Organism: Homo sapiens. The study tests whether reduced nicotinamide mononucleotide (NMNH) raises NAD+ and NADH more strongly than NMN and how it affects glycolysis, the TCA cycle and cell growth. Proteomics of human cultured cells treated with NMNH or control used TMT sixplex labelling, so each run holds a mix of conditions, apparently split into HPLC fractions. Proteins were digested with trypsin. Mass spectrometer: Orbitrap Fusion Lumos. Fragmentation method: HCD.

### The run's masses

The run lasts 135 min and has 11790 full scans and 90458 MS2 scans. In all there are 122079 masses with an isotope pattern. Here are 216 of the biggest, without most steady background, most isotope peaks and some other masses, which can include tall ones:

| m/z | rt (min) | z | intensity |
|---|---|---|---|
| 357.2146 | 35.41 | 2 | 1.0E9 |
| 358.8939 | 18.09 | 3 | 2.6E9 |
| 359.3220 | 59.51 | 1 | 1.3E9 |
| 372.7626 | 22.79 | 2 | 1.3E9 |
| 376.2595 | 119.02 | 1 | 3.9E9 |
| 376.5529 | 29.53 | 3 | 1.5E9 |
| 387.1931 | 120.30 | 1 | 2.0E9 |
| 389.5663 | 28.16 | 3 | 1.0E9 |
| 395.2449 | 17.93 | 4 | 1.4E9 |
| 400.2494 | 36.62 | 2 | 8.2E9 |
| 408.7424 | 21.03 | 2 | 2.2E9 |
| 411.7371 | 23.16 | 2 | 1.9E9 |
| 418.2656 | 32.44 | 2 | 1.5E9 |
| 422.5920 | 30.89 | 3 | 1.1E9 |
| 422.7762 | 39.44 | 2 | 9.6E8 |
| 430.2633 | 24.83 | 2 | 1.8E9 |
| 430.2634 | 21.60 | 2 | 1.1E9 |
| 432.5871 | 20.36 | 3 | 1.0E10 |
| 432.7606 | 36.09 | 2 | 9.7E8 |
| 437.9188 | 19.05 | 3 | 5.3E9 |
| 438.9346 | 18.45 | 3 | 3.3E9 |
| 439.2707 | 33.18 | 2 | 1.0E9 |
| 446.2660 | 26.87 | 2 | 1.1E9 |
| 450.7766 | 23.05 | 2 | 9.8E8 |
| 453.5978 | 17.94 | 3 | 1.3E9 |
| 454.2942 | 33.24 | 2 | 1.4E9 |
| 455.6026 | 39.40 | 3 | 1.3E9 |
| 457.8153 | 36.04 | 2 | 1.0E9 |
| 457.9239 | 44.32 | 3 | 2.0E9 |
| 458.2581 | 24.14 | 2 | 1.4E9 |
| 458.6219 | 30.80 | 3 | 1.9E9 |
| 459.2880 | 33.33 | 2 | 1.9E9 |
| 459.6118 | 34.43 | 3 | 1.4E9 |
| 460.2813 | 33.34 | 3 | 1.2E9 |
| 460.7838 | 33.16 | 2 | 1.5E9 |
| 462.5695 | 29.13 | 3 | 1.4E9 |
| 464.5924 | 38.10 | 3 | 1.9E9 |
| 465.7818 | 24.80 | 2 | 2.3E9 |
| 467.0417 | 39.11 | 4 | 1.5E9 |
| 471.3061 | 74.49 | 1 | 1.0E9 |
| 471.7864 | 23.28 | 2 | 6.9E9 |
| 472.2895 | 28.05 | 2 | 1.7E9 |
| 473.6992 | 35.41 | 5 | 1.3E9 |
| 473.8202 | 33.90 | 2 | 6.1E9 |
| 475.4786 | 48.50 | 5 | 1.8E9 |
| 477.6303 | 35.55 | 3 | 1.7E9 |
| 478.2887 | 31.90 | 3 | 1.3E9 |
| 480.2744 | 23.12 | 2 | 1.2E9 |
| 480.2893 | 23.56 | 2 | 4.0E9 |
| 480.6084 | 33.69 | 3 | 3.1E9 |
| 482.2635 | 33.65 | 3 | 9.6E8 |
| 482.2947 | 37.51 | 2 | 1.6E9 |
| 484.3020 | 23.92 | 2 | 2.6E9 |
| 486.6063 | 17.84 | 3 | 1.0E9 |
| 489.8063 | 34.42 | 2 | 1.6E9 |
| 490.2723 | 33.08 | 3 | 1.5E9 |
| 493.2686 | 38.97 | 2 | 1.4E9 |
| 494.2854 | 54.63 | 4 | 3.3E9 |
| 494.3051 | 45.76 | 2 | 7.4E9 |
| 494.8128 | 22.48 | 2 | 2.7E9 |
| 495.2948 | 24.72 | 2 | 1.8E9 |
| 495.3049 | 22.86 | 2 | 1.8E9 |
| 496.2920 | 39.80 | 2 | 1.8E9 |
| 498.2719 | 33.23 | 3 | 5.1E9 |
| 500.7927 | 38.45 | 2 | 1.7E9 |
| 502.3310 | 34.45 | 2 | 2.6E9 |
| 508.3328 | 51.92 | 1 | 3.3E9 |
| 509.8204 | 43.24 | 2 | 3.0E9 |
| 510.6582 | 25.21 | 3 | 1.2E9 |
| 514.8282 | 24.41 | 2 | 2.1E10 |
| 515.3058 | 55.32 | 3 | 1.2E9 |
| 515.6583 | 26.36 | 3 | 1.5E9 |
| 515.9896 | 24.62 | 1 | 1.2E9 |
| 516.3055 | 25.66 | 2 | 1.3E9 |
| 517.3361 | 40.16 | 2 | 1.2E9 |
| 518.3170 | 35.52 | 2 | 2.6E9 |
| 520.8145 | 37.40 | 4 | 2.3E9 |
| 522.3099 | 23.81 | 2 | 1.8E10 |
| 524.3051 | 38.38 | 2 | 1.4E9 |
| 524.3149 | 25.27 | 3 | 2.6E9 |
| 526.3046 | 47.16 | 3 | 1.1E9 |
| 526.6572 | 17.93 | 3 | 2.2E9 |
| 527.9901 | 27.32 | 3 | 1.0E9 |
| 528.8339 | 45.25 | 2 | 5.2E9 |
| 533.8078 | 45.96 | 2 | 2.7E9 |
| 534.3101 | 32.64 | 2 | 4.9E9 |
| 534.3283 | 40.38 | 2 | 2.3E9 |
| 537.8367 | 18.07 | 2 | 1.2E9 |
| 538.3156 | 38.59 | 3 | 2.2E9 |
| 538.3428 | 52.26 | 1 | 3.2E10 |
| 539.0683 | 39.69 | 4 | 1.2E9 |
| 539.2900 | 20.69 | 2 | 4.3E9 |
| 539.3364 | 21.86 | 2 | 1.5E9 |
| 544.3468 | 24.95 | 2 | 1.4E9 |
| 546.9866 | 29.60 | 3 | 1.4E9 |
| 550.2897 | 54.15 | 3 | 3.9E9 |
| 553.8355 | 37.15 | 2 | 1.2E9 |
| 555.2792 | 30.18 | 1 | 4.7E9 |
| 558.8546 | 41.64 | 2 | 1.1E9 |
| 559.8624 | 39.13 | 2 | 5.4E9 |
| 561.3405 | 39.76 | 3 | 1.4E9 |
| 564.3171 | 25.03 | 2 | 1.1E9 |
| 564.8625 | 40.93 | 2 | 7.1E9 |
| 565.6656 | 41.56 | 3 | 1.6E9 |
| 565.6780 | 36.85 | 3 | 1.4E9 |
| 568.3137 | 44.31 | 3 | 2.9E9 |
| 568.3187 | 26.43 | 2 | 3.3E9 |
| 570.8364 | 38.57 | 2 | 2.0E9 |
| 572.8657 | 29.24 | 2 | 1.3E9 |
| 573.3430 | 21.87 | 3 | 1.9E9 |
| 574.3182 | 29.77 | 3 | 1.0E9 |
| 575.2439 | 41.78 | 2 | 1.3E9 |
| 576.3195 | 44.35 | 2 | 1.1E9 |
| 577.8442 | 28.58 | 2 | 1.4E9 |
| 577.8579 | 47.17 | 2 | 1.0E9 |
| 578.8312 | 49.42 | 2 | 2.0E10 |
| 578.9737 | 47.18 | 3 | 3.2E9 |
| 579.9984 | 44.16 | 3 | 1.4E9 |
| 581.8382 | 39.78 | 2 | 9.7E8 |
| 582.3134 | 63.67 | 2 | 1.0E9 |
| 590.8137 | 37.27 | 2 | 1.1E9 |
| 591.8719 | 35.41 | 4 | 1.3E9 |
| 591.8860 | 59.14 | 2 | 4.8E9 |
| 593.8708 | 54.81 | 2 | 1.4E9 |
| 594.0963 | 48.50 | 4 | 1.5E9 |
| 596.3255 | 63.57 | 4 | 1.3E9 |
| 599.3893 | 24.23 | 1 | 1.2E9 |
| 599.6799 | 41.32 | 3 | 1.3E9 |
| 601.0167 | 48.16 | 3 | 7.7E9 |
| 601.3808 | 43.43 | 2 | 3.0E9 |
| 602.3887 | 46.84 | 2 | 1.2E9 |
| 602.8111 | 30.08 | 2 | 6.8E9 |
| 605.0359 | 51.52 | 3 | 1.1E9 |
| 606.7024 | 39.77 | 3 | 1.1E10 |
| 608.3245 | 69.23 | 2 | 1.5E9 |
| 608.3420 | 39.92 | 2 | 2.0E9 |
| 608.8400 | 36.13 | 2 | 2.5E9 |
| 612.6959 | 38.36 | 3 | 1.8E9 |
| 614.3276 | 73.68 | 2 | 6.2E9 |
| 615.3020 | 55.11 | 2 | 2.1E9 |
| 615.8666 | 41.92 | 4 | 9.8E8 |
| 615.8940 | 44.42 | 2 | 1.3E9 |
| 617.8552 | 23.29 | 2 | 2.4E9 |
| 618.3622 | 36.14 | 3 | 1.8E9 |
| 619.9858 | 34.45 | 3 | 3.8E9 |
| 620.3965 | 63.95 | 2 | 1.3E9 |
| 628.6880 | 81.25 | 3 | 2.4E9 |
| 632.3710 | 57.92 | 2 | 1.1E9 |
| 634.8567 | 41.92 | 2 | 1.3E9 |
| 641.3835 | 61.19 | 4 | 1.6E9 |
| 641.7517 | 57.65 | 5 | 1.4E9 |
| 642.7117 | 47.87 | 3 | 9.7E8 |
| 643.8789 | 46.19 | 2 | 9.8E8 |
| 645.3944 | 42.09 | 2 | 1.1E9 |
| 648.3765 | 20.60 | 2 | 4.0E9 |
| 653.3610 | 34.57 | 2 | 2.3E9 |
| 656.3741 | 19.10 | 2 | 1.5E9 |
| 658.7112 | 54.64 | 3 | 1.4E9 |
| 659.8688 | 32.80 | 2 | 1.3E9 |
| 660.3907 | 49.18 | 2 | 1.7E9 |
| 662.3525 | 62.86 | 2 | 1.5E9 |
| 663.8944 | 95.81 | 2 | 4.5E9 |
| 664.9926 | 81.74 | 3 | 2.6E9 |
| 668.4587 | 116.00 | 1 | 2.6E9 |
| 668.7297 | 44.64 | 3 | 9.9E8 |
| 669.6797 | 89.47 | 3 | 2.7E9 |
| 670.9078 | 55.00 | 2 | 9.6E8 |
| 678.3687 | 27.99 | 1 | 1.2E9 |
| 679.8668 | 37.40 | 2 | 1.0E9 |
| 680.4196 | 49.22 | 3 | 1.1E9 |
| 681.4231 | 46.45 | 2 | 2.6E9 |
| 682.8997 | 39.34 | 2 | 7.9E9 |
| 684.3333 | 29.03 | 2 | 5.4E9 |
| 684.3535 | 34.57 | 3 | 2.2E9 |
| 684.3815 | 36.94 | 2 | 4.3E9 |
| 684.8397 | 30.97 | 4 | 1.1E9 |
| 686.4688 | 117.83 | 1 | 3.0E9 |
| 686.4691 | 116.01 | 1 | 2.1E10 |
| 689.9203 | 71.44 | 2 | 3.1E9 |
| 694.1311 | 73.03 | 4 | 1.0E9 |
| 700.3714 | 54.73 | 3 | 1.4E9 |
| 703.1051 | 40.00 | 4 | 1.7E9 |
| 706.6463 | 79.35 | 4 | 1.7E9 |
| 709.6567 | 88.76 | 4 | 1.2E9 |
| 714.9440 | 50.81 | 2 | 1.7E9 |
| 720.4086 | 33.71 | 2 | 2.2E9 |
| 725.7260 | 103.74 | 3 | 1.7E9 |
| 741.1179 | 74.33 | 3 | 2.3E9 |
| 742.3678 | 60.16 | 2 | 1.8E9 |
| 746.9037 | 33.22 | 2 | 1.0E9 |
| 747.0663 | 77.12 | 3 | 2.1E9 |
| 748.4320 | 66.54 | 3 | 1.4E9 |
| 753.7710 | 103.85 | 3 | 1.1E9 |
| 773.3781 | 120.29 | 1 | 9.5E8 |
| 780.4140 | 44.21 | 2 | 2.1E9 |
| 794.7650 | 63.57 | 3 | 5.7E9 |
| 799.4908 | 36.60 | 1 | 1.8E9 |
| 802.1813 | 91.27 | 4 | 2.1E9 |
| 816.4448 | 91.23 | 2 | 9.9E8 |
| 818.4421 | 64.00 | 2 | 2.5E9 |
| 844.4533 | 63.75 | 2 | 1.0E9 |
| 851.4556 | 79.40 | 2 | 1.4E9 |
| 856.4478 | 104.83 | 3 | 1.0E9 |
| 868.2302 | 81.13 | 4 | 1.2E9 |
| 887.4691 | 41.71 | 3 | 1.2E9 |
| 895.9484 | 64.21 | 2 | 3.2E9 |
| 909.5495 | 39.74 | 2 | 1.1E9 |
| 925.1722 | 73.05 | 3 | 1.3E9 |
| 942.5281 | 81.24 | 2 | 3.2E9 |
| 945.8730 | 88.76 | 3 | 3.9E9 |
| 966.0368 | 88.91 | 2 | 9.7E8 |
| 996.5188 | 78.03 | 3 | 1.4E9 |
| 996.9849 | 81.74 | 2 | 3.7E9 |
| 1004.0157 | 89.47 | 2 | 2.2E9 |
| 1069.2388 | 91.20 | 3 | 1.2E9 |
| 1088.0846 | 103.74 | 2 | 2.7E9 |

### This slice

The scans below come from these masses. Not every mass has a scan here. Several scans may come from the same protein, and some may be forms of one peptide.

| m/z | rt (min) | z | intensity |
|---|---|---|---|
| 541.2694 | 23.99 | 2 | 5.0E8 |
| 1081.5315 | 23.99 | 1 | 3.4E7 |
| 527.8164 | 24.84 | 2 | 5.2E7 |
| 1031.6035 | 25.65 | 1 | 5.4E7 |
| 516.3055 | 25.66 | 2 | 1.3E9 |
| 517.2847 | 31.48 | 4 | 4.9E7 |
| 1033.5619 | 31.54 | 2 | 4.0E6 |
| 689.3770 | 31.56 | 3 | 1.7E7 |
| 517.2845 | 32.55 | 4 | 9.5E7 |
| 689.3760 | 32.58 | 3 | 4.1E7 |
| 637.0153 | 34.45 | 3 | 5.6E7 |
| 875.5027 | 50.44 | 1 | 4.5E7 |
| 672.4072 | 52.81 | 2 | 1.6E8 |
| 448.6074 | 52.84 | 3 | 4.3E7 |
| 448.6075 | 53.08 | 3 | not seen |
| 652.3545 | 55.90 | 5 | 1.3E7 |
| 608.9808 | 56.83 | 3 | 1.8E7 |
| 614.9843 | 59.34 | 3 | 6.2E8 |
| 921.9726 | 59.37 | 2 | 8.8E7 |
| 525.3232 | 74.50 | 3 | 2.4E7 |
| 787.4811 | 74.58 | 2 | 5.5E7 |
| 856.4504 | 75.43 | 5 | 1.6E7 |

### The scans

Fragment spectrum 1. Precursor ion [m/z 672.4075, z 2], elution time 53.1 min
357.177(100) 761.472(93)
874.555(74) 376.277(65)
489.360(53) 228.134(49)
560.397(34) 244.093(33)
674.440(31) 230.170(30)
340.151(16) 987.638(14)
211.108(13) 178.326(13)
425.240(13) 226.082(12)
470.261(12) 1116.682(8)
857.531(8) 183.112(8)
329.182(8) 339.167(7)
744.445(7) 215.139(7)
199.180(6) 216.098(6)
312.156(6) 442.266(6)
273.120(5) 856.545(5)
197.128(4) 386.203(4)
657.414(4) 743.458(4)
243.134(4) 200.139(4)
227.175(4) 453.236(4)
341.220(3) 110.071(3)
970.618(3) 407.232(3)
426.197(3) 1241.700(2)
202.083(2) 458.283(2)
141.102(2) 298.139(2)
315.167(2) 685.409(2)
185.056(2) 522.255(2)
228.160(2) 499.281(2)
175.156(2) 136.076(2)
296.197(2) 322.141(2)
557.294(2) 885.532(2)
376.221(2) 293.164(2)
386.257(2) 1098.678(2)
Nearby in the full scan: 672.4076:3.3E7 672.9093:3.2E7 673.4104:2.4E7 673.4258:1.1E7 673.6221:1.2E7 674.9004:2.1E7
Proposed sequence: INEILSNALK(tmt)
Posterior probability: 99%
Protein: Heterogeneous nuclear ribonucleoprotein M (HNRNPM, P52272)
Labelled peaks:
199.180  int IL-CO
200.139  a2
202.083  int SN
211.108  b2-NH3
215.139  int EI-CO
216.098  int NE-CO
226.082  int NE-H2O
227.175  int IL
228.134  b2
230.170  intact tag
243.134  int EI
244.093  int NE
273.120  int SNA
315.167  int LSN
329.182  a3
339.167  b3-H2O
340.151  b3-NH3
357.177  b3
376.277  y1
386.203  int LSNA
442.266  a4
453.236  b4-NH3
470.261  b4
489.360  y2
560.397  y3
657.414  y4-NH3
674.440  y4
743.458  y5-H2O
744.445  y5-NH3
761.472  y5
856.545  y6-H2O
857.531  y6-NH3
874.555  y6
970.618  y7-NH3
987.638  y7
1098.678  y8-H2O
1116.682  y8

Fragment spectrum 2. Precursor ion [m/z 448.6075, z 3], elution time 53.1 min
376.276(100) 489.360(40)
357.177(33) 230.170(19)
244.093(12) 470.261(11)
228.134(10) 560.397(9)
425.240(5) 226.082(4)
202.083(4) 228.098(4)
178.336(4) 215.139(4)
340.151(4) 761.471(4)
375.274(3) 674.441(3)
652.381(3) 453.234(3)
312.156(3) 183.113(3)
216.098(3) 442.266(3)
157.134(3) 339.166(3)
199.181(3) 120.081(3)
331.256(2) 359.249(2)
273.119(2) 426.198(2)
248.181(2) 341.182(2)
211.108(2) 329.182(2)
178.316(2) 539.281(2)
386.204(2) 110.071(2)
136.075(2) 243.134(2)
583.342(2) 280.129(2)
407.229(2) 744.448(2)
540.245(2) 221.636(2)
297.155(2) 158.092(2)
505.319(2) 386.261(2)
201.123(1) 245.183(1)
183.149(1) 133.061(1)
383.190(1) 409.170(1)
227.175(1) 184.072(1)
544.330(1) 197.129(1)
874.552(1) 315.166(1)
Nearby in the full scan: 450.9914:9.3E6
The same neutral mass as scan 1, at another charge and at about the same time. Shared peaks include that scan's b3, b4, y1, y2, y3, y4, y5 and y6.
Proposed sequence: INEILSNALK(tmt)
Posterior probability: 99%
Protein: Heterogeneous nuclear ribonucleoprotein M (HNRNPM, P52272)
Labelled peaks:
183.113  int LS-H2O
184.072  int SN-H2O
199.181  int IL-CO
201.123  int LS
202.083  int SN
211.108  b2-NH3
215.139  int EI-CO
216.098  int NE-CO
226.082  int NE-H2O
227.175  int IL
228.134  b2
230.170  intact tag
243.134  int EI
244.093  int NE
245.183  y2^2
273.119  int SNA
297.155  int LSN-H2O
315.166  int LSN
329.182  a3
339.166  b3-H2O
340.151  b3-NH3
357.177  b3
359.249  y1-NH3
376.276  y1
386.204  int LSNA
442.266  a4
453.234  b4-NH3
470.261  b4
489.360  y2
560.397  y3
583.342  b5
674.441  y4
744.448  y5-NH3
761.471  y5
874.552  y6

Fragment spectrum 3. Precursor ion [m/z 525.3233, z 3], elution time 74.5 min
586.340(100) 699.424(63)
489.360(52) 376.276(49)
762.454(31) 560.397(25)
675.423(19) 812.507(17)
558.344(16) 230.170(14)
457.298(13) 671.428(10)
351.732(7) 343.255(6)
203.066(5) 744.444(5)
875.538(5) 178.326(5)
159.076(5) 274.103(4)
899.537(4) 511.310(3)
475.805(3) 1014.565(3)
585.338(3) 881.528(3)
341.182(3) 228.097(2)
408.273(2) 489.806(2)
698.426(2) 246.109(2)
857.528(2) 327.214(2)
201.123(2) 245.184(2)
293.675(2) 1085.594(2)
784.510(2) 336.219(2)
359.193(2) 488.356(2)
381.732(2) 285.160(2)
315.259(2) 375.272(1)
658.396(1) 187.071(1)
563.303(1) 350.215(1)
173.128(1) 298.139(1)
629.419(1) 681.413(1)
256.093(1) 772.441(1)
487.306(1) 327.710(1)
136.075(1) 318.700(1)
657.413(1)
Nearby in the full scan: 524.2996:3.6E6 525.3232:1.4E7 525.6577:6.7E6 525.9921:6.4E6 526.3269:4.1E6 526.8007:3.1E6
Relative to scan 2, this peptide measures about 230.15 Da heavier. Recurring here: scan 2's y1, y2, y2^2 and y3.
Proposed sequence: (tmt)-INEILSN(deam)ALK(tmt)
Posterior probability: 99%
Protein: Heterogeneous nuclear ribonucleoprotein M (HNRNPM, P52272)
Labelled peaks:
159.076  int N(deam)A-CO
173.128  int LS-CO
187.071  int N(deam)A
201.123  int LS
203.066  int SN(deam)
230.170  intact tag
245.184  y2^2
256.093  int SN(deam)A-H2O
274.103  int SN(deam)A
315.259  a1
343.255  b1
376.276  y1
381.732  y5^2
457.298  b2
489.360  y2
558.344  a3
560.397  y3
586.340  b3
657.413  y4-H2O
658.396  y4-NH3
671.428  a4
675.423  y4
681.413  b4-H2O
699.424  b4
744.444  y5-H2O
762.454  y5
784.510  a5
812.507  b5
857.528  y6-H2O
875.538  y6
881.528  b6-H2O
899.537  b6
1014.565  b7
1085.594  b8

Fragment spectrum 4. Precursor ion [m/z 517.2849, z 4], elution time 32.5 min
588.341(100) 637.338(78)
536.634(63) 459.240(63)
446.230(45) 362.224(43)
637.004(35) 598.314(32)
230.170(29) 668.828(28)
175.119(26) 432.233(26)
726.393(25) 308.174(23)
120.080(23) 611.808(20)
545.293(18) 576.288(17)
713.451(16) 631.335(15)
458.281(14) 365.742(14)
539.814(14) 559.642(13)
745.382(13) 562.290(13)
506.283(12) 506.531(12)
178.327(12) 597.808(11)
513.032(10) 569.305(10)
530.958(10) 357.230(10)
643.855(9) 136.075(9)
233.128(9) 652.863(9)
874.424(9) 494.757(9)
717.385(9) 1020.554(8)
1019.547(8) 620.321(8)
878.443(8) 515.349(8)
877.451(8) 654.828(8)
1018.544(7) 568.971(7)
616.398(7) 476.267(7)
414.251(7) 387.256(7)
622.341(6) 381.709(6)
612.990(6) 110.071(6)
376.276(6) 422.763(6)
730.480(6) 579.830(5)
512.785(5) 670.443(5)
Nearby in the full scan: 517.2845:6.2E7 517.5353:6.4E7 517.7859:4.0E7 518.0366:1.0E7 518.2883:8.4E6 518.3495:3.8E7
Proposed sequence: (tmt)-GGN(deam)RFEPYANPTK(tmt)R
Posterior probability: 95%
Protein: Heterogeneous nuclear ribonucleoprotein M (HNRNPM, P52272)
Labelled peaks:
120.080  Imm-F
136.075  Imm-Y
175.119  y1
230.170  intact tag
308.174  b4^2
357.230  y4-NH3^2
365.742  y4^2
381.709  b5^2
414.251  y5-NH3^2
422.763  y5^2
446.230  b6^2
458.281  y6^2
459.240  b3
494.757  b7^2
512.785  prec-H2O^4
513.032  prec-NH3^4
515.349  y2-NH3
536.634  y11^3
539.814  y7^2
576.288  b8^2
579.830  y8-NH3^2
588.341  y8^2
598.314  b4-NH3
611.808  b9^2
616.398  y3-NH3
631.335  b13^3
643.855  y9-H2O^2
652.863  y9^2
668.828  b10^2
713.451  y4-NH3
717.385  y10-H2O^2
726.393  y10^2
730.480  y4
745.382  b5-NH3
874.424  b6-NH3

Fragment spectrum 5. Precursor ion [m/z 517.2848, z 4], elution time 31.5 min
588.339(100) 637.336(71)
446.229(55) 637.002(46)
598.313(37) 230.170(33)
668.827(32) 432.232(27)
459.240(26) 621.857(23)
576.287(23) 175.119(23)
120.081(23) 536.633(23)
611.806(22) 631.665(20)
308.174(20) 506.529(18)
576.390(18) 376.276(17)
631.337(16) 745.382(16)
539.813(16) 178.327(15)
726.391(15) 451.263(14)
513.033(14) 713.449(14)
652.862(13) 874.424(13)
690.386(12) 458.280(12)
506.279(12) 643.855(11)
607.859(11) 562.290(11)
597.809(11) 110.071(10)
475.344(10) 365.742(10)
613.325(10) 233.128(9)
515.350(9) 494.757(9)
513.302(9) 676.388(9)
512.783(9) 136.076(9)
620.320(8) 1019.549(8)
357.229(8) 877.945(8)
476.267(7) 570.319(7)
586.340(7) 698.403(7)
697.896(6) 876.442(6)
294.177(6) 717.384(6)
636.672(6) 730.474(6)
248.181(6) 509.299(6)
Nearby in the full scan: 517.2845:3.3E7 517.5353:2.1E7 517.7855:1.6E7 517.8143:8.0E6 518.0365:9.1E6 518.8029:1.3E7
The same precursor as scan 4. Recurring here: that scan's y4, y4^2, y6^2, y7^2, y8^2, y9^2, y10^2 and y11^3.
Proposed sequence: (tmt)-GGN(deam)RFEPYANPTK(tmt)R
Posterior probability: 95%
Protein: Heterogeneous nuclear ribonucleoprotein M (HNRNPM, P52272)
Labelled peaks:
120.081  Imm-F
136.076  Imm-Y
175.119  y1
230.170  intact tag
308.174  b4^2
357.229  y4-NH3^2
365.742  y4^2
446.229  b6^2
458.280  y6^2
459.240  b3
494.757  b7^2
512.783  prec-H2O^4
513.033  prec-NH3^4
515.350  y2-NH3
536.633  y11^3
539.813  y7^2
576.287  b8^2
588.339  y8^2
598.313  b4-NH3
611.806  b9^2
631.337  b13^3
631.665  b13^3 13C
643.855  y9-H2O^2
652.862  y9^2
668.827  b10^2
713.449  y4-NH3
717.384  y10-H2O^2
726.391  y10^2
730.474  y4
745.382  b5-NH3
874.424  b6-NH3

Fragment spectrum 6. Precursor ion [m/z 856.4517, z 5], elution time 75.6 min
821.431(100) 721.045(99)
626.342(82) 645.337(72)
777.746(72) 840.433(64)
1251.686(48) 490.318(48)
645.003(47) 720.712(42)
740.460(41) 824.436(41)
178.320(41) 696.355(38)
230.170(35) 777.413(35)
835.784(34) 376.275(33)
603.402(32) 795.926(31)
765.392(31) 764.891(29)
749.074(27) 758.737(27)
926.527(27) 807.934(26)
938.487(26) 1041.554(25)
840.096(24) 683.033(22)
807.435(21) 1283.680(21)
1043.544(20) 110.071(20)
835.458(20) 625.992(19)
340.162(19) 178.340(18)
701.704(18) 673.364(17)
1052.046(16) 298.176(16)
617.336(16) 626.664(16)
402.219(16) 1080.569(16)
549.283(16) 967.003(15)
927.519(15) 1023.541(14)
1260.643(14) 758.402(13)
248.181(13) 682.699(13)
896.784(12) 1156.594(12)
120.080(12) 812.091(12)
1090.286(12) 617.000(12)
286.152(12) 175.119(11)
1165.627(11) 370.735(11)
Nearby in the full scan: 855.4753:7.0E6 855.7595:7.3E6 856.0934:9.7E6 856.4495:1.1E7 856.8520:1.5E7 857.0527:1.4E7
Proposed sequence: (tmt)-GDFFPPERPQQLPHGLGGIGMGLGPGGQPIDAN(deam)HLNK(tmt)
Posterior probability: 98%
Protein: Heterogeneous nuclear ribonucleoprotein M (HNRNPM, P52272)
Labelled peaks:
110.071  Imm-H
120.080  Imm-F
230.170  intact tag
286.152  int ER
340.162  int PGGQ
370.735  y4^2
376.275  y1
402.219  b2
490.318  y2
549.283  b3
603.402  y3
617.336  y9-H2O^2
625.992  b14^3
626.342  y9^2
645.003  b15^3
645.337  b15^3 13C
682.699  b16^3
683.033  b16^3 13C
696.355  b4
701.704  b17^3
720.712  b18^3
721.045  b18^3 13C
740.460  y4
758.402  b19^3
758.737  b19^3 13C
764.891  b11^2
765.392  b11^2 13C
777.413  b20^3
777.746  b20^3 13C
795.926  y13^2
821.431  b12^2
824.436  y14^2
840.096  b22^3
840.433  b22^3 13C
926.527  y6
938.487  b14^2
967.003  b15^2
1023.541  b16^2
1041.554  y7
1043.544  b17-NH3^2
1052.046  b17^2
1080.569  b18^2
1165.627  b20^2
1251.686  y9

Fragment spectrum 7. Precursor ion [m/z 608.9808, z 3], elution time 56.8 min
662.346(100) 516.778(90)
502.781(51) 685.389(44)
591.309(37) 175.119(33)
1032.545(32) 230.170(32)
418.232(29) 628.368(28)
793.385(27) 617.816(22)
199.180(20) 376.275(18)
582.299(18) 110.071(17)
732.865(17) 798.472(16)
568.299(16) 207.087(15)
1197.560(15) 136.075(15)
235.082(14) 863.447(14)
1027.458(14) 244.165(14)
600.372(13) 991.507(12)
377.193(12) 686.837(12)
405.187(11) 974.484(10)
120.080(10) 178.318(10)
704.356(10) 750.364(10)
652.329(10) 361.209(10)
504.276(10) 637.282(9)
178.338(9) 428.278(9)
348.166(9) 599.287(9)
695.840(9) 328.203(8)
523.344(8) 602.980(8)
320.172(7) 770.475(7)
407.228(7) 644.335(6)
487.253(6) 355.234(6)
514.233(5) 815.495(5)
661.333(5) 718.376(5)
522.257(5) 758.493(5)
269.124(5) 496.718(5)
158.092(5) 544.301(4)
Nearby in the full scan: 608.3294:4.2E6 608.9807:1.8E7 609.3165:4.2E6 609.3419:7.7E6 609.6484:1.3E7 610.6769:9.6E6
Proposed sequence: (tmt)-MGPLGLD(-h2o)HMASSIER
Posterior probability: 90%
Protein: Heterogeneous nuclear ribonucleoprotein M (HNRNPM, P52272)
Labelled peaks:
110.071  Imm-H
158.092  y1-NH3
175.119  y1
207.087  int D(-h2o)H-CO
230.170  intact tag
235.082  int D(-h2o)H
348.166  int LD(-h2o)H
361.209  b1
405.187  int GLD(-h2o)H
418.232  b2
487.253  y4-NH3
504.276  y4
514.233  y9^2
516.778  b8^2
582.299  b9^2
591.309  y5
599.287  y11^2
600.372  a4
602.980  prec-H2O^3
617.816  b10^2
628.368  b4
644.335  y6-H2O
652.329  b11-H2O^2
661.333  b11^2
662.346  y6
685.389  b5
695.840  b12-H2O^2
704.356  y13^2
732.865  y14^2
770.475  a6
793.385  y7
798.472  b6
1027.458  y9
1032.545  b8
1197.560  y11

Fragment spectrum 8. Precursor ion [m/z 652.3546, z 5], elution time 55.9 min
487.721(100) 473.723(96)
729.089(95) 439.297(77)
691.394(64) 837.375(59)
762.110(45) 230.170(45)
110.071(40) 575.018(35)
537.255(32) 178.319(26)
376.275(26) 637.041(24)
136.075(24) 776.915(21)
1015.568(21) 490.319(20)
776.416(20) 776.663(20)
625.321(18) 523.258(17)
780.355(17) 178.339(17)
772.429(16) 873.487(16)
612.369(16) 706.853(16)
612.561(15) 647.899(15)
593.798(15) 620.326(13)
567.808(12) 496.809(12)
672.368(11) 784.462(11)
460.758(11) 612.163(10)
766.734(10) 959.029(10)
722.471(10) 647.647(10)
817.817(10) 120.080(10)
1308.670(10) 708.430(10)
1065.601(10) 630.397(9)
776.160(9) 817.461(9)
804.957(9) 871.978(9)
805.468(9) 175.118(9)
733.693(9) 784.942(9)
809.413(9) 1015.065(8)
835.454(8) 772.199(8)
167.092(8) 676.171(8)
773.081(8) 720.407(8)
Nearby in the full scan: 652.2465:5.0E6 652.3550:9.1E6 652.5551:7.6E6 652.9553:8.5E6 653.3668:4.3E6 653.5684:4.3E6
Proposed sequence: (tmt)-FNEC(cam)GHVLYADIK(tmt)MEN(deam)GK(tmt)SK(tmt)
Posterior probability: 95%
Protein: Heterogeneous nuclear ribonucleoprotein M (HNRNPM, P52272)
Labelled peaks:
110.071  Imm-H
120.080  Imm-F
136.075  Imm-Y
230.170  intact tag
376.275  y1
439.297  y4^2
487.721  b6^2
496.809  y5^2
537.255  b7^2
575.018  y9^3
593.798  b8^2
620.326  b3
637.041  y11^3
691.394  y12^3
729.089  y13^3
762.110  y14^3
780.355  b4
837.375  b5

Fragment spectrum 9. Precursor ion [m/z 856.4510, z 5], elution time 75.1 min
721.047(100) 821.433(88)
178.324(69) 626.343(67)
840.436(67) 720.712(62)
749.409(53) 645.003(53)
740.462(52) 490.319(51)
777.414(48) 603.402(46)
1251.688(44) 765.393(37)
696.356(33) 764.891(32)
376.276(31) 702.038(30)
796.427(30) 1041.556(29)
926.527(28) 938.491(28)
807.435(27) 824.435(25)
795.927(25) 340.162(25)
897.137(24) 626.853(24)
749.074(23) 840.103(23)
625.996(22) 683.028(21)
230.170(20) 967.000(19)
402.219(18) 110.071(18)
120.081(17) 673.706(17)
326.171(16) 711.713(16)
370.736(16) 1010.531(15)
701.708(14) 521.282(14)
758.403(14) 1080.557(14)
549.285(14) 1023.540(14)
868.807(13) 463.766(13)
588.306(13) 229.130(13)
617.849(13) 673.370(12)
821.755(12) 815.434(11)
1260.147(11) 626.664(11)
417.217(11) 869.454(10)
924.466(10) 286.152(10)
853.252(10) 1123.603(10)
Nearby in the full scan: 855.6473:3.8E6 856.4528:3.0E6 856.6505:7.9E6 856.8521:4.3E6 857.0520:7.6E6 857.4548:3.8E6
Same precursor as scan 6 and at about the same time. Recurring here: scan 6's y4, y4^2, y6, y7, y9, y9^2, y13^2 and y14^2.
Proposed sequence: (tmt)-GDFFPPERPQQLPHGLGGIGMGLGPGGQPIDAN(deam)HLNK(tmt)
Posterior probability: 98%
Protein: Heterogeneous nuclear ribonucleoprotein M (HNRNPM, P52272)
Labelled peaks:
110.071  Imm-H
120.081  Imm-F
230.170  intact tag
286.152  int ER
326.171  int PID
340.162  int PGGQ
370.736  y4^2
376.276  y1
402.219  b2
463.766  y6^2
490.319  y2
521.282  y7^2
549.285  b3
588.306  b8^2
603.402  y3
625.996  b14^3
626.343  y9^2
645.003  b15^3
696.356  b4
701.708  b17^3
702.038  b17^3 13C
720.712  b18^3
721.047  b18^3 13C
740.462  y4
758.403  b19^3
764.891  b11^2
765.393  b11^2 13C
777.414  b20^3
795.927  y13^2
796.427  y13^2 13C
815.434  y14-H2O^2
821.433  b12^2
824.435  y14^2
840.103  b22^3
840.436  b22^3 13C
926.527  y6
938.491  b14^2
967.000  b15^2
1023.540  b16^2
1041.556  y7
1080.557  b18^2
1251.688  y9

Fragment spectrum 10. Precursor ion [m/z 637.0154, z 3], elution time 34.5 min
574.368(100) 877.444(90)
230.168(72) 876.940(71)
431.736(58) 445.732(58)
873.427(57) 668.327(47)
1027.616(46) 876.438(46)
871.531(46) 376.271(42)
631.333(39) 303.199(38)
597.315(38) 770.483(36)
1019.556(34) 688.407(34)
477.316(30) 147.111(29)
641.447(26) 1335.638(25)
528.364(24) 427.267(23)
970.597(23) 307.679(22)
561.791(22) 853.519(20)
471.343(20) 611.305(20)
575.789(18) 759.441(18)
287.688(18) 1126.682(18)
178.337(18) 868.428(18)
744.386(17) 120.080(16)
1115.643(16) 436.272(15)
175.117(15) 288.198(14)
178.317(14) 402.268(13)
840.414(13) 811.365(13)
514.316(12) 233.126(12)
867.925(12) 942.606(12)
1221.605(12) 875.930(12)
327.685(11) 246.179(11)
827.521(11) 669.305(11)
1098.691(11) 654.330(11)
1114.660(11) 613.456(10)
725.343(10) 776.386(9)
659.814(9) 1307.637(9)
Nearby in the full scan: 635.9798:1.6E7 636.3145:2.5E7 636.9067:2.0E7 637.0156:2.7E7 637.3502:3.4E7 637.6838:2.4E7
Proposed sequence: (tmt)-GGNRFEPYANPTK(tmt)
Posterior probability: 99%
Protein: Heterogeneous nuclear ribonucleoprotein M (HNRNPM, P52272)
Labelled peaks:
120.080  Imm-F
230.168  intact tag
287.688  y3^2
307.679  b4^2
376.271  y1
445.732  b6^2
477.316  y2
574.368  y3
575.789  b8^2
597.315  b4-NH3
611.305  b9^2
631.333  prec-NH3^3
659.814  b10-NH3^2
668.327  b10^2
688.407  y4
744.386  b5-NH3
759.441  y5
873.427  b6-NH3
1019.556  y7
1221.605  b9
1335.638  b10

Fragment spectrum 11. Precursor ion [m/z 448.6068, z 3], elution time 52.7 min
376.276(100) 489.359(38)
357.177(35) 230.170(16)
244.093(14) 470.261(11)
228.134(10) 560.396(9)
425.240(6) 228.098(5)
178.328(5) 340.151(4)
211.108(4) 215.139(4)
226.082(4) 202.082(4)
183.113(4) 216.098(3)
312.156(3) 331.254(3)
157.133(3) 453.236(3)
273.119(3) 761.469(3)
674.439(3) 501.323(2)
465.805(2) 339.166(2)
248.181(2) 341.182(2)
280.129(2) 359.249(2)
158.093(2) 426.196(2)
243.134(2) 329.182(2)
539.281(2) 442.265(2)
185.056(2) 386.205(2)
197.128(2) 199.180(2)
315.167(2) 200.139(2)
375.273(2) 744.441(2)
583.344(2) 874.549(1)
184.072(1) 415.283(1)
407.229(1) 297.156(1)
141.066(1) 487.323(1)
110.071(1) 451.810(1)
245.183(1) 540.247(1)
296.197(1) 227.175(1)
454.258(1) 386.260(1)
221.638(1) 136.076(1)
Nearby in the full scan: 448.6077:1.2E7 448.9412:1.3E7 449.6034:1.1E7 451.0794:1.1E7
The same neutral mass as scan 1, in a different charge state and at about the same time. The peaks in common include scan 1's b3, b4, y1, y2, y3, y4, y5 and y6.
Proposed sequence: INEILSNALK(tmt)
Posterior probability: 99%
Protein: Heterogeneous nuclear ribonucleoprotein M (HNRNPM, P52272)
Labelled peaks:
184.072  int SN-H2O
199.180  int IL-CO
200.139  a2
202.082  int SN
211.108  b2-NH3
215.139  int EI-CO
216.098  int NE-CO
226.082  int NE-H2O
227.175  int IL
228.134  b2
230.170  intact tag
243.134  int EI
244.093  int NE
245.183  y2^2
273.119  int SNA
297.156  int LSN-H2O
315.167  int LSN
329.182  a3
339.166  b3-H2O
340.151  b3-NH3
357.177  b3
359.249  y1-NH3
376.276  y1
386.205  int LSNA
442.265  a4
453.236  b4-NH3
470.261  b4
489.359  y2
560.396  y3
583.344  b5
674.439  y4
744.441  y5-NH3
761.469  y5
874.549  y6

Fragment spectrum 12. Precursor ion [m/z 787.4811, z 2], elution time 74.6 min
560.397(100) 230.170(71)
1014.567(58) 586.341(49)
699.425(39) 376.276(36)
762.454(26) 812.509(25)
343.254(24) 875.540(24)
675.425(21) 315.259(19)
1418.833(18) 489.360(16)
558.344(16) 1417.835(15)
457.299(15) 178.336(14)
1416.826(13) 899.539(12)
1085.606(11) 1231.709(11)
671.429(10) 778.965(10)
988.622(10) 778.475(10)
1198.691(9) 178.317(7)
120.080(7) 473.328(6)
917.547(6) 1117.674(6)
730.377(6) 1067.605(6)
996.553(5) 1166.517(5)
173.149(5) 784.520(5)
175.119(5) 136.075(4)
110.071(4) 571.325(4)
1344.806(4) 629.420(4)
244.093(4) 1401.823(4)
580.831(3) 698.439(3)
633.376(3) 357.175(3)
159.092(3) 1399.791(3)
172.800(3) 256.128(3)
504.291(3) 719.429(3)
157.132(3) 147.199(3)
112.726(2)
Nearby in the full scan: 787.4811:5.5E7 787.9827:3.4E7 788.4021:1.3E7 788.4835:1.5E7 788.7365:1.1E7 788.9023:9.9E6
The same neutral mass as scan 3, in a different charge state and at about the same time. The peaks in common include that scan's b7, b8, y1, y2, y3, y4, y5 and y6.
Proposed sequence: (tmt)-INEILSN(deam)ALK(tmt)
Posterior probability: 99%
Protein: Heterogeneous nuclear ribonucleoprotein M (HNRNPM, P52272)
Labelled peaks:
230.170  intact tag
244.093  int NE
315.259  a1
343.254  b1
357.175  int NEI
376.276  y1
457.299  b2
489.360  y2
558.344  a3
560.397  y3
586.341  b3
671.429  a4
675.425  y4
699.425  b4
762.454  y5
778.475  prec-H2O^2
778.965  prec-NH3^2
812.509  b5
875.540  y6
899.539  b6
988.622  y7
996.553  b7-H2O
1014.567  b7
1085.606  b8
1117.674  y8
1198.691  b9
1231.709  y9

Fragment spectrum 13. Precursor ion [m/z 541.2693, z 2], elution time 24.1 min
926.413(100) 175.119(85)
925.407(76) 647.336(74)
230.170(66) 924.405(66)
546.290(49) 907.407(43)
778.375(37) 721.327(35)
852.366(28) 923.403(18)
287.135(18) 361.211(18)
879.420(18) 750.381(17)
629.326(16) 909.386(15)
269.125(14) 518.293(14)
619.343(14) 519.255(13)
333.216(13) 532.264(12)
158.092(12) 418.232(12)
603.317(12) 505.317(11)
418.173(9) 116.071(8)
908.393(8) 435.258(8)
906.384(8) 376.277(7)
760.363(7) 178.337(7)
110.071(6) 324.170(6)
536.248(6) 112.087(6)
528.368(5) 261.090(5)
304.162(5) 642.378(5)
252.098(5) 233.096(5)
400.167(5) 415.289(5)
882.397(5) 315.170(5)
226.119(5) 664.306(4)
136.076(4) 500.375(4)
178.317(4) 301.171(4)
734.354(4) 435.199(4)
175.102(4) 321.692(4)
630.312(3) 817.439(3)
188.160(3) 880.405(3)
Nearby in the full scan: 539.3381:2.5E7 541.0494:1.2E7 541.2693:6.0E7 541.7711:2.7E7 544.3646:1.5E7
Proposed sequence: (tmt)-MGQTMER
Posterior probability: 99%
Protein: Heterogeneous nuclear ribonucleoprotein M (HNRNPM, P52272)
Labelled peaks:
112.087  Imm-R-NH3
158.092  y1-NH3
175.119  y1
230.170  intact tag
233.096  int TM
261.090  int ME
287.135  y2-NH3
304.162  y2
333.216  a1
361.211  b1
418.173  y3-NH3
418.232  b2
435.199  y3
518.293  a3
532.264  prec-H2O^2
536.248  y4
546.290  b3
619.343  a4
629.326  b4-H2O
630.312  b4-NH3
647.336  b4
664.306  y5
721.327  y6
750.381  a5
760.363  b5-H2O
778.375  b5
879.420  a6
907.407  b6

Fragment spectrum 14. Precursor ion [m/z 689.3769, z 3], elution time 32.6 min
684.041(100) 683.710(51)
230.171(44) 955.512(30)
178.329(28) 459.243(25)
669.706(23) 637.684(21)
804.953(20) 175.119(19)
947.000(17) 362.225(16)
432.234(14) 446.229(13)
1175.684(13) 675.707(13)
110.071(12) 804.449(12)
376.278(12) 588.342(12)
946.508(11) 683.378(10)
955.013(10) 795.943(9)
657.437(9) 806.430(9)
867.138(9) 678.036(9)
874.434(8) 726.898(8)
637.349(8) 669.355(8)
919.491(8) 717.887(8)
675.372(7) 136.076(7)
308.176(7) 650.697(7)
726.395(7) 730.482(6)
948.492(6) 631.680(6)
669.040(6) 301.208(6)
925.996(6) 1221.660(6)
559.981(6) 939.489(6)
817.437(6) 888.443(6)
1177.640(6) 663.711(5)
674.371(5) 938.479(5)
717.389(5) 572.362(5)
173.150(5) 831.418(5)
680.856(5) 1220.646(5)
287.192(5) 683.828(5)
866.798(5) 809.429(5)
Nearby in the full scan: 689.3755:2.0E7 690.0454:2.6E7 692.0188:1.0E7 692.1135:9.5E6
The same neutral mass as scan 5, at another charge. Recurring here: scan 5's b3, b4^2, b6^2, y1, y4, y8^2 and y10^2.
Proposed sequence: (tmt)-GGN(deam)RFEPYANPTK(tmt)R
Posterior probability: 65%
Protein: Heterogeneous nuclear ribonucleoprotein M (HNRNPM, P52272), if the peptide is right
Labelled peaks:
136.076  Imm-Y
175.119  y1
230.171  intact tag
287.192  b1
308.176  b4^2
446.229  b6^2
459.243  b3
588.342  y8^2
683.378  prec-H2O^3
683.710  prec-NH3^3
684.041  prec-NH3^3 13C
717.389  y10-H2O^2
717.887  y10-NH3^2
726.395  y10^2
726.898  y10^2 13C
730.482  y4
795.943  y11-NH3^2
804.449  y11^2
804.953  y11^2 13C
874.434  b6-NH3
946.508  b13^2
1175.684  y8

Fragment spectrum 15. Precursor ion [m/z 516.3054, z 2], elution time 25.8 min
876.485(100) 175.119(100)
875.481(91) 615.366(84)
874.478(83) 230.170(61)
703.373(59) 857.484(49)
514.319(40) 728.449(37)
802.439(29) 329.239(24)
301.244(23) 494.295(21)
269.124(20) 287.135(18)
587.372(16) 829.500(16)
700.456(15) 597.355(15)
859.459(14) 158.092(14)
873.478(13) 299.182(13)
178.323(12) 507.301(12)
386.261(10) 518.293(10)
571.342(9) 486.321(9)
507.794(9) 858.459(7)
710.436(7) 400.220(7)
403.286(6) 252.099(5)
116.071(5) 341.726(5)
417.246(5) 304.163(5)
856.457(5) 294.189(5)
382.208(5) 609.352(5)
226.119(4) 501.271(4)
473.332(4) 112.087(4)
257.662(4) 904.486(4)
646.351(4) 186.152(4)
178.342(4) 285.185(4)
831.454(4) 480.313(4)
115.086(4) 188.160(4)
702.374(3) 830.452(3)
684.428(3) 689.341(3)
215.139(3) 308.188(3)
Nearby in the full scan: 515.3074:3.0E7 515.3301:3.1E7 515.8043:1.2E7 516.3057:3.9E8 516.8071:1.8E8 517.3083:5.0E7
Proposed sequence: (tmt)-VGQTIER
Posterior probability: 99%
Protein: Heterogeneous nuclear ribonucleoprotein M (HNRNPM, P52272)
Labelled peaks:
112.087  Imm-R-NH3
158.092  y1-NH3
175.119  y1
215.139  int TI
230.170  intact tag
287.135  y2-NH3
301.244  a1
304.163  y2
329.239  b1
386.261  b2
400.220  y3-NH3
417.246  y3
486.321  a3
501.271  y4-NH3
507.301  prec-H2O^2
507.794  prec-NH3^2
514.319  b3
518.293  y4
587.372  a4
597.355  b4-H2O
615.366  b4
646.351  y5
700.456  a5
703.373  y6
710.436  b5-H2O
728.449  b5
829.500  a6
857.484  b6

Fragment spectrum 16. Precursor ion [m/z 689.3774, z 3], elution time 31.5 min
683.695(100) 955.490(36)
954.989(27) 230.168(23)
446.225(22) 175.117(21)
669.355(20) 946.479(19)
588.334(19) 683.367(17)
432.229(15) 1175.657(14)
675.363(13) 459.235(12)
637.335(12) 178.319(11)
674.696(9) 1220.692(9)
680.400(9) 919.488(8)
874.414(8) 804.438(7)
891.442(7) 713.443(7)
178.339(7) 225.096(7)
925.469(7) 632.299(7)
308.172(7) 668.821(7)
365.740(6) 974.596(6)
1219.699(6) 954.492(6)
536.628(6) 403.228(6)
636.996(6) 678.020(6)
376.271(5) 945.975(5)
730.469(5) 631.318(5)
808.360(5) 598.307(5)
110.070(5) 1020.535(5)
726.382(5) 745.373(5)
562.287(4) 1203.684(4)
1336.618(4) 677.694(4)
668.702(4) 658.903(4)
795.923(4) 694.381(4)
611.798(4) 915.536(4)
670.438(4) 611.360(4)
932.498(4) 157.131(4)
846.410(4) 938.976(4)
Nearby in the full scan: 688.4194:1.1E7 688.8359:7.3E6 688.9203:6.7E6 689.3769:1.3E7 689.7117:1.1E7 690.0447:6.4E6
Same neutral mass as scan 4, in a different charge state. The peaks in common include that scan's b9^2, b10^2, y1, y4, y4^2, y8^2, y10^2 and y11^3.
Proposed sequence: (tmt)-GGN(deam)RFEPYANPTK(tmt)R
Posterior probability: 80%
Protein: Heterogeneous nuclear ribonucleoprotein M (HNRNPM, P52272), if the peptide is right
Labelled peaks:
175.117  y1
230.168  intact tag
308.172  b4^2
365.740  y4^2
446.225  b6^2
459.235  b3
536.628  y11^3
588.334  y8^2
598.307  b4-NH3
611.798  b9^2
668.821  b10^2
683.367  prec-H2O^3
683.695  prec-NH3^3
713.443  y4-NH3
726.382  y10^2
730.469  y4
745.373  b5-NH3
795.923  y11-NH3^2
804.438  y11^2
874.414  b6-NH3
891.442  b6
1175.657  y8

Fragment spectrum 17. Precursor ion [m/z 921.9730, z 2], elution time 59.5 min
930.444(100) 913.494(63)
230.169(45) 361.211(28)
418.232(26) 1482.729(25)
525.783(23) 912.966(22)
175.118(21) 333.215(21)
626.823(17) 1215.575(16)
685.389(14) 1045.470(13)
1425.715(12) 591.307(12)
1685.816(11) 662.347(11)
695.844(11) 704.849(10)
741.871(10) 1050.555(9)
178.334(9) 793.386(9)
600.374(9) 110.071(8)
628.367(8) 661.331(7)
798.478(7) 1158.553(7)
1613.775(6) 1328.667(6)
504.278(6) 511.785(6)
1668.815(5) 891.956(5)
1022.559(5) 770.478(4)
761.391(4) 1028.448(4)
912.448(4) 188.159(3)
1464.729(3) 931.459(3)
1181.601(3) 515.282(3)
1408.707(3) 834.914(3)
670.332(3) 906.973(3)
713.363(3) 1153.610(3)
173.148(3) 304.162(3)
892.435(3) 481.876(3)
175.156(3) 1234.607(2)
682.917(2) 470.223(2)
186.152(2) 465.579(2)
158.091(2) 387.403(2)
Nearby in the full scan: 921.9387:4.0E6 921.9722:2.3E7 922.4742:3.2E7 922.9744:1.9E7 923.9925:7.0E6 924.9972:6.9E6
Compared with scan 7, this peptide measures about 18.01 Da heavier. Shared peaks include that scan's b4, b5, b6, y1, y4, y5, y6 and y7. Shifted by that mass, divided by the ion's charge: that scan's b8 to 1050.555, b8^2 to 525.783, b10^2 to 626.823, b11^2 to 670.332, y9 to 1045.470.
Proposed sequence: (tmt)-MGPLGLDHMASSIER
Posterior probability: 99%
Protein: Heterogeneous nuclear ribonucleoprotein M (HNRNPM, P52272)
Labelled peaks:
110.071  Imm-H
158.091  y1-NH3
175.118  y1
230.169  intact tag
304.162  y2
333.215  a1
361.211  b1
418.232  b2
504.278  y4
515.282  b3
525.783  b8^2
591.307  y5
600.374  a4
626.823  b10^2
628.367  b4
661.331  b11-H2O^2
662.347  y6
670.332  b11^2
685.389  b5
704.849  b12-H2O^2
713.363  y13^2
741.871  y14^2
761.391  b13-H2O^2
770.478  a6
793.386  y7
798.478  b6
834.914  b14^2
912.966  prec-H2O^2
913.494  b7
930.444  y8
1022.559  a8
1028.448  y9-NH3
1045.470  y9
1050.555  b8
1153.610  a9
1158.553  y10
1181.601  b9
1215.575  y11
1234.607  b10-H2O
1328.667  y12
1408.707  b12-H2O
1425.715  y13
1464.729  y14-H2O
1482.729  y14
1668.815  b14

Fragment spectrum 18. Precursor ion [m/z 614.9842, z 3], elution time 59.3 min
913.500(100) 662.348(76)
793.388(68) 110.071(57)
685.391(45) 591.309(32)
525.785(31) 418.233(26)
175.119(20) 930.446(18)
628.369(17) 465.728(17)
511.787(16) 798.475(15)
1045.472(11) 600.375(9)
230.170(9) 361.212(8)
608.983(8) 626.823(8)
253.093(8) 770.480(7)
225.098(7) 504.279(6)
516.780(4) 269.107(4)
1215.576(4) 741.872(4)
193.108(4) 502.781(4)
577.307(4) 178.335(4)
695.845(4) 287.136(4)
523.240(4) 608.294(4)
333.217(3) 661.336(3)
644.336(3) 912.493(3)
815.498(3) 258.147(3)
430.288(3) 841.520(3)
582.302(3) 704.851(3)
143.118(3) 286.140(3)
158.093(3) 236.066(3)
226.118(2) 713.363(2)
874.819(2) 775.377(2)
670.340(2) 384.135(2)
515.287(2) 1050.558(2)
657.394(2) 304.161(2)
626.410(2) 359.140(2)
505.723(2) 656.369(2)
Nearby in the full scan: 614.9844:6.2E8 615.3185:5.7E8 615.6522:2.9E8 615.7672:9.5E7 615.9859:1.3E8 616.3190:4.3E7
Same neutral mass as scan 17, at another charge and at about the same time. Recurring here: that scan's y5, y6, y7, y8, y9, y11, y13^2 and y14^2.
Proposed sequence: (tmt)-MGPLGLDHMASSIER
Posterior probability: 99%
Protein: Heterogeneous nuclear ribonucleoprotein M (HNRNPM, P52272)
Labelled peaks:
110.071  Imm-H
158.093  y1-NH3
175.119  y1
225.098  int DH-CO
230.170  intact tag
253.093  int DH
269.107  int HM
286.140  int GLD
287.136  y2-NH3
304.161  y2
333.217  a1
361.212  b1
384.135  int DHM
418.233  b2
465.728  y8^2
504.279  y4
515.287  b3
516.780  b8-H2O^2
523.240  y9^2
525.785  b8^2
582.302  b9-H2O^2
591.309  y5
600.375  a4
608.294  y11^2
608.983  prec-H2O^3
626.823  b10^2
628.369  b4
644.336  y6-H2O
657.394  a5
661.336  b11-H2O^2
662.348  y6
670.340  b11^2
685.391  b5
704.851  b12-H2O^2
713.363  y13^2
741.872  y14^2
770.480  a6
775.377  y7-H2O
793.388  y7
798.475  b6
913.500  b7
930.446  y8
1045.472  y9
1050.558  b8
1215.576  y11

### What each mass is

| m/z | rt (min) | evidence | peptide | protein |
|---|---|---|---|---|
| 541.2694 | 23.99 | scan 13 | (tmt)-MGQTMER | HNRNPM |
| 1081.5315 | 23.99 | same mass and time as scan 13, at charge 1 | (tmt)-MGQTMER | HNRNPM |
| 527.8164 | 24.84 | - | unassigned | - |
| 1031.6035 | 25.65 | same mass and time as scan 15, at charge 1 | (tmt)-VGQTIER | HNRNPM |
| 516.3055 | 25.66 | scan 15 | (tmt)-VGQTIER | HNRNPM |
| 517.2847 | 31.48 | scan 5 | (tmt)-GGN(deam)RFEPYANPTK(tmt)R | HNRNPM |
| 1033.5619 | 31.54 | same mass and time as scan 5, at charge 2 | (tmt)-GGN(deam)RFEPYANPTK(tmt)R | HNRNPM |
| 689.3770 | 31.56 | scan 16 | (tmt)-GGN(deam)RFEPYANPTK(tmt)R (uncertain) | HNRNPM, if the peptide is right |
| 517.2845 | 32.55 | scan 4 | (tmt)-GGN(deam)RFEPYANPTK(tmt)R | HNRNPM |
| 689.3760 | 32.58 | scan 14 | (tmt)-GGN(deam)RFEPYANPTK(tmt)R (uncertain) | HNRNPM, if the peptide is right |
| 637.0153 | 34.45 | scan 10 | (tmt)-GGNRFEPYANPTK(tmt) | HNRNPM |
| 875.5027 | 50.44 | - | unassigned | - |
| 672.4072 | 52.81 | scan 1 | INEILSNALK(tmt) | HNRNPM |
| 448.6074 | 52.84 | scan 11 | INEILSNALK(tmt) | HNRNPM |
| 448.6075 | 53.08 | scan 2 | INEILSNALK(tmt) | HNRNPM |
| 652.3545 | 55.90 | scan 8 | (tmt)-FNEC(cam)GHVLYADIK(tmt)MEN(deam)GK(tmt)SK(tmt) | HNRNPM |
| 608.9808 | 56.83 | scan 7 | (tmt)-MGPLGLD(-h2o)HMASSIER | HNRNPM |
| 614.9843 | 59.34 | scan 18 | (tmt)-MGPLGLDHMASSIER | HNRNPM |
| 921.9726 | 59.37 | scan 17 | (tmt)-MGPLGLDHMASSIER | HNRNPM |
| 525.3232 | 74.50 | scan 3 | (tmt)-INEILSN(deam)ALK(tmt) | HNRNPM |
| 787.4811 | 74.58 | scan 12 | (tmt)-INEILSN(deam)ALK(tmt) | HNRNPM |
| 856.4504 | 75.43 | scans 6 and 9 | (tmt)-GDFFPPERPQQLPHGLGGIGMGLGPGGQPIDAN(deam)HLNK(tmt) | HNRNPM |

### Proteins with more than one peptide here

- Scans 1, 2, 3, 4, 5, 6, 7, 8, 9, 10, 11, 12, 13, 15, 17 and 18: 8 peptides of Heterogeneous nuclear ribonucleoprotein M (HNRNPM, P52272). These scans cover residues 57-70, 286-322, 372-381, 457-478, 504-510 and 673-692 of its 730 residues. Scans 14 and 16 may belong here too.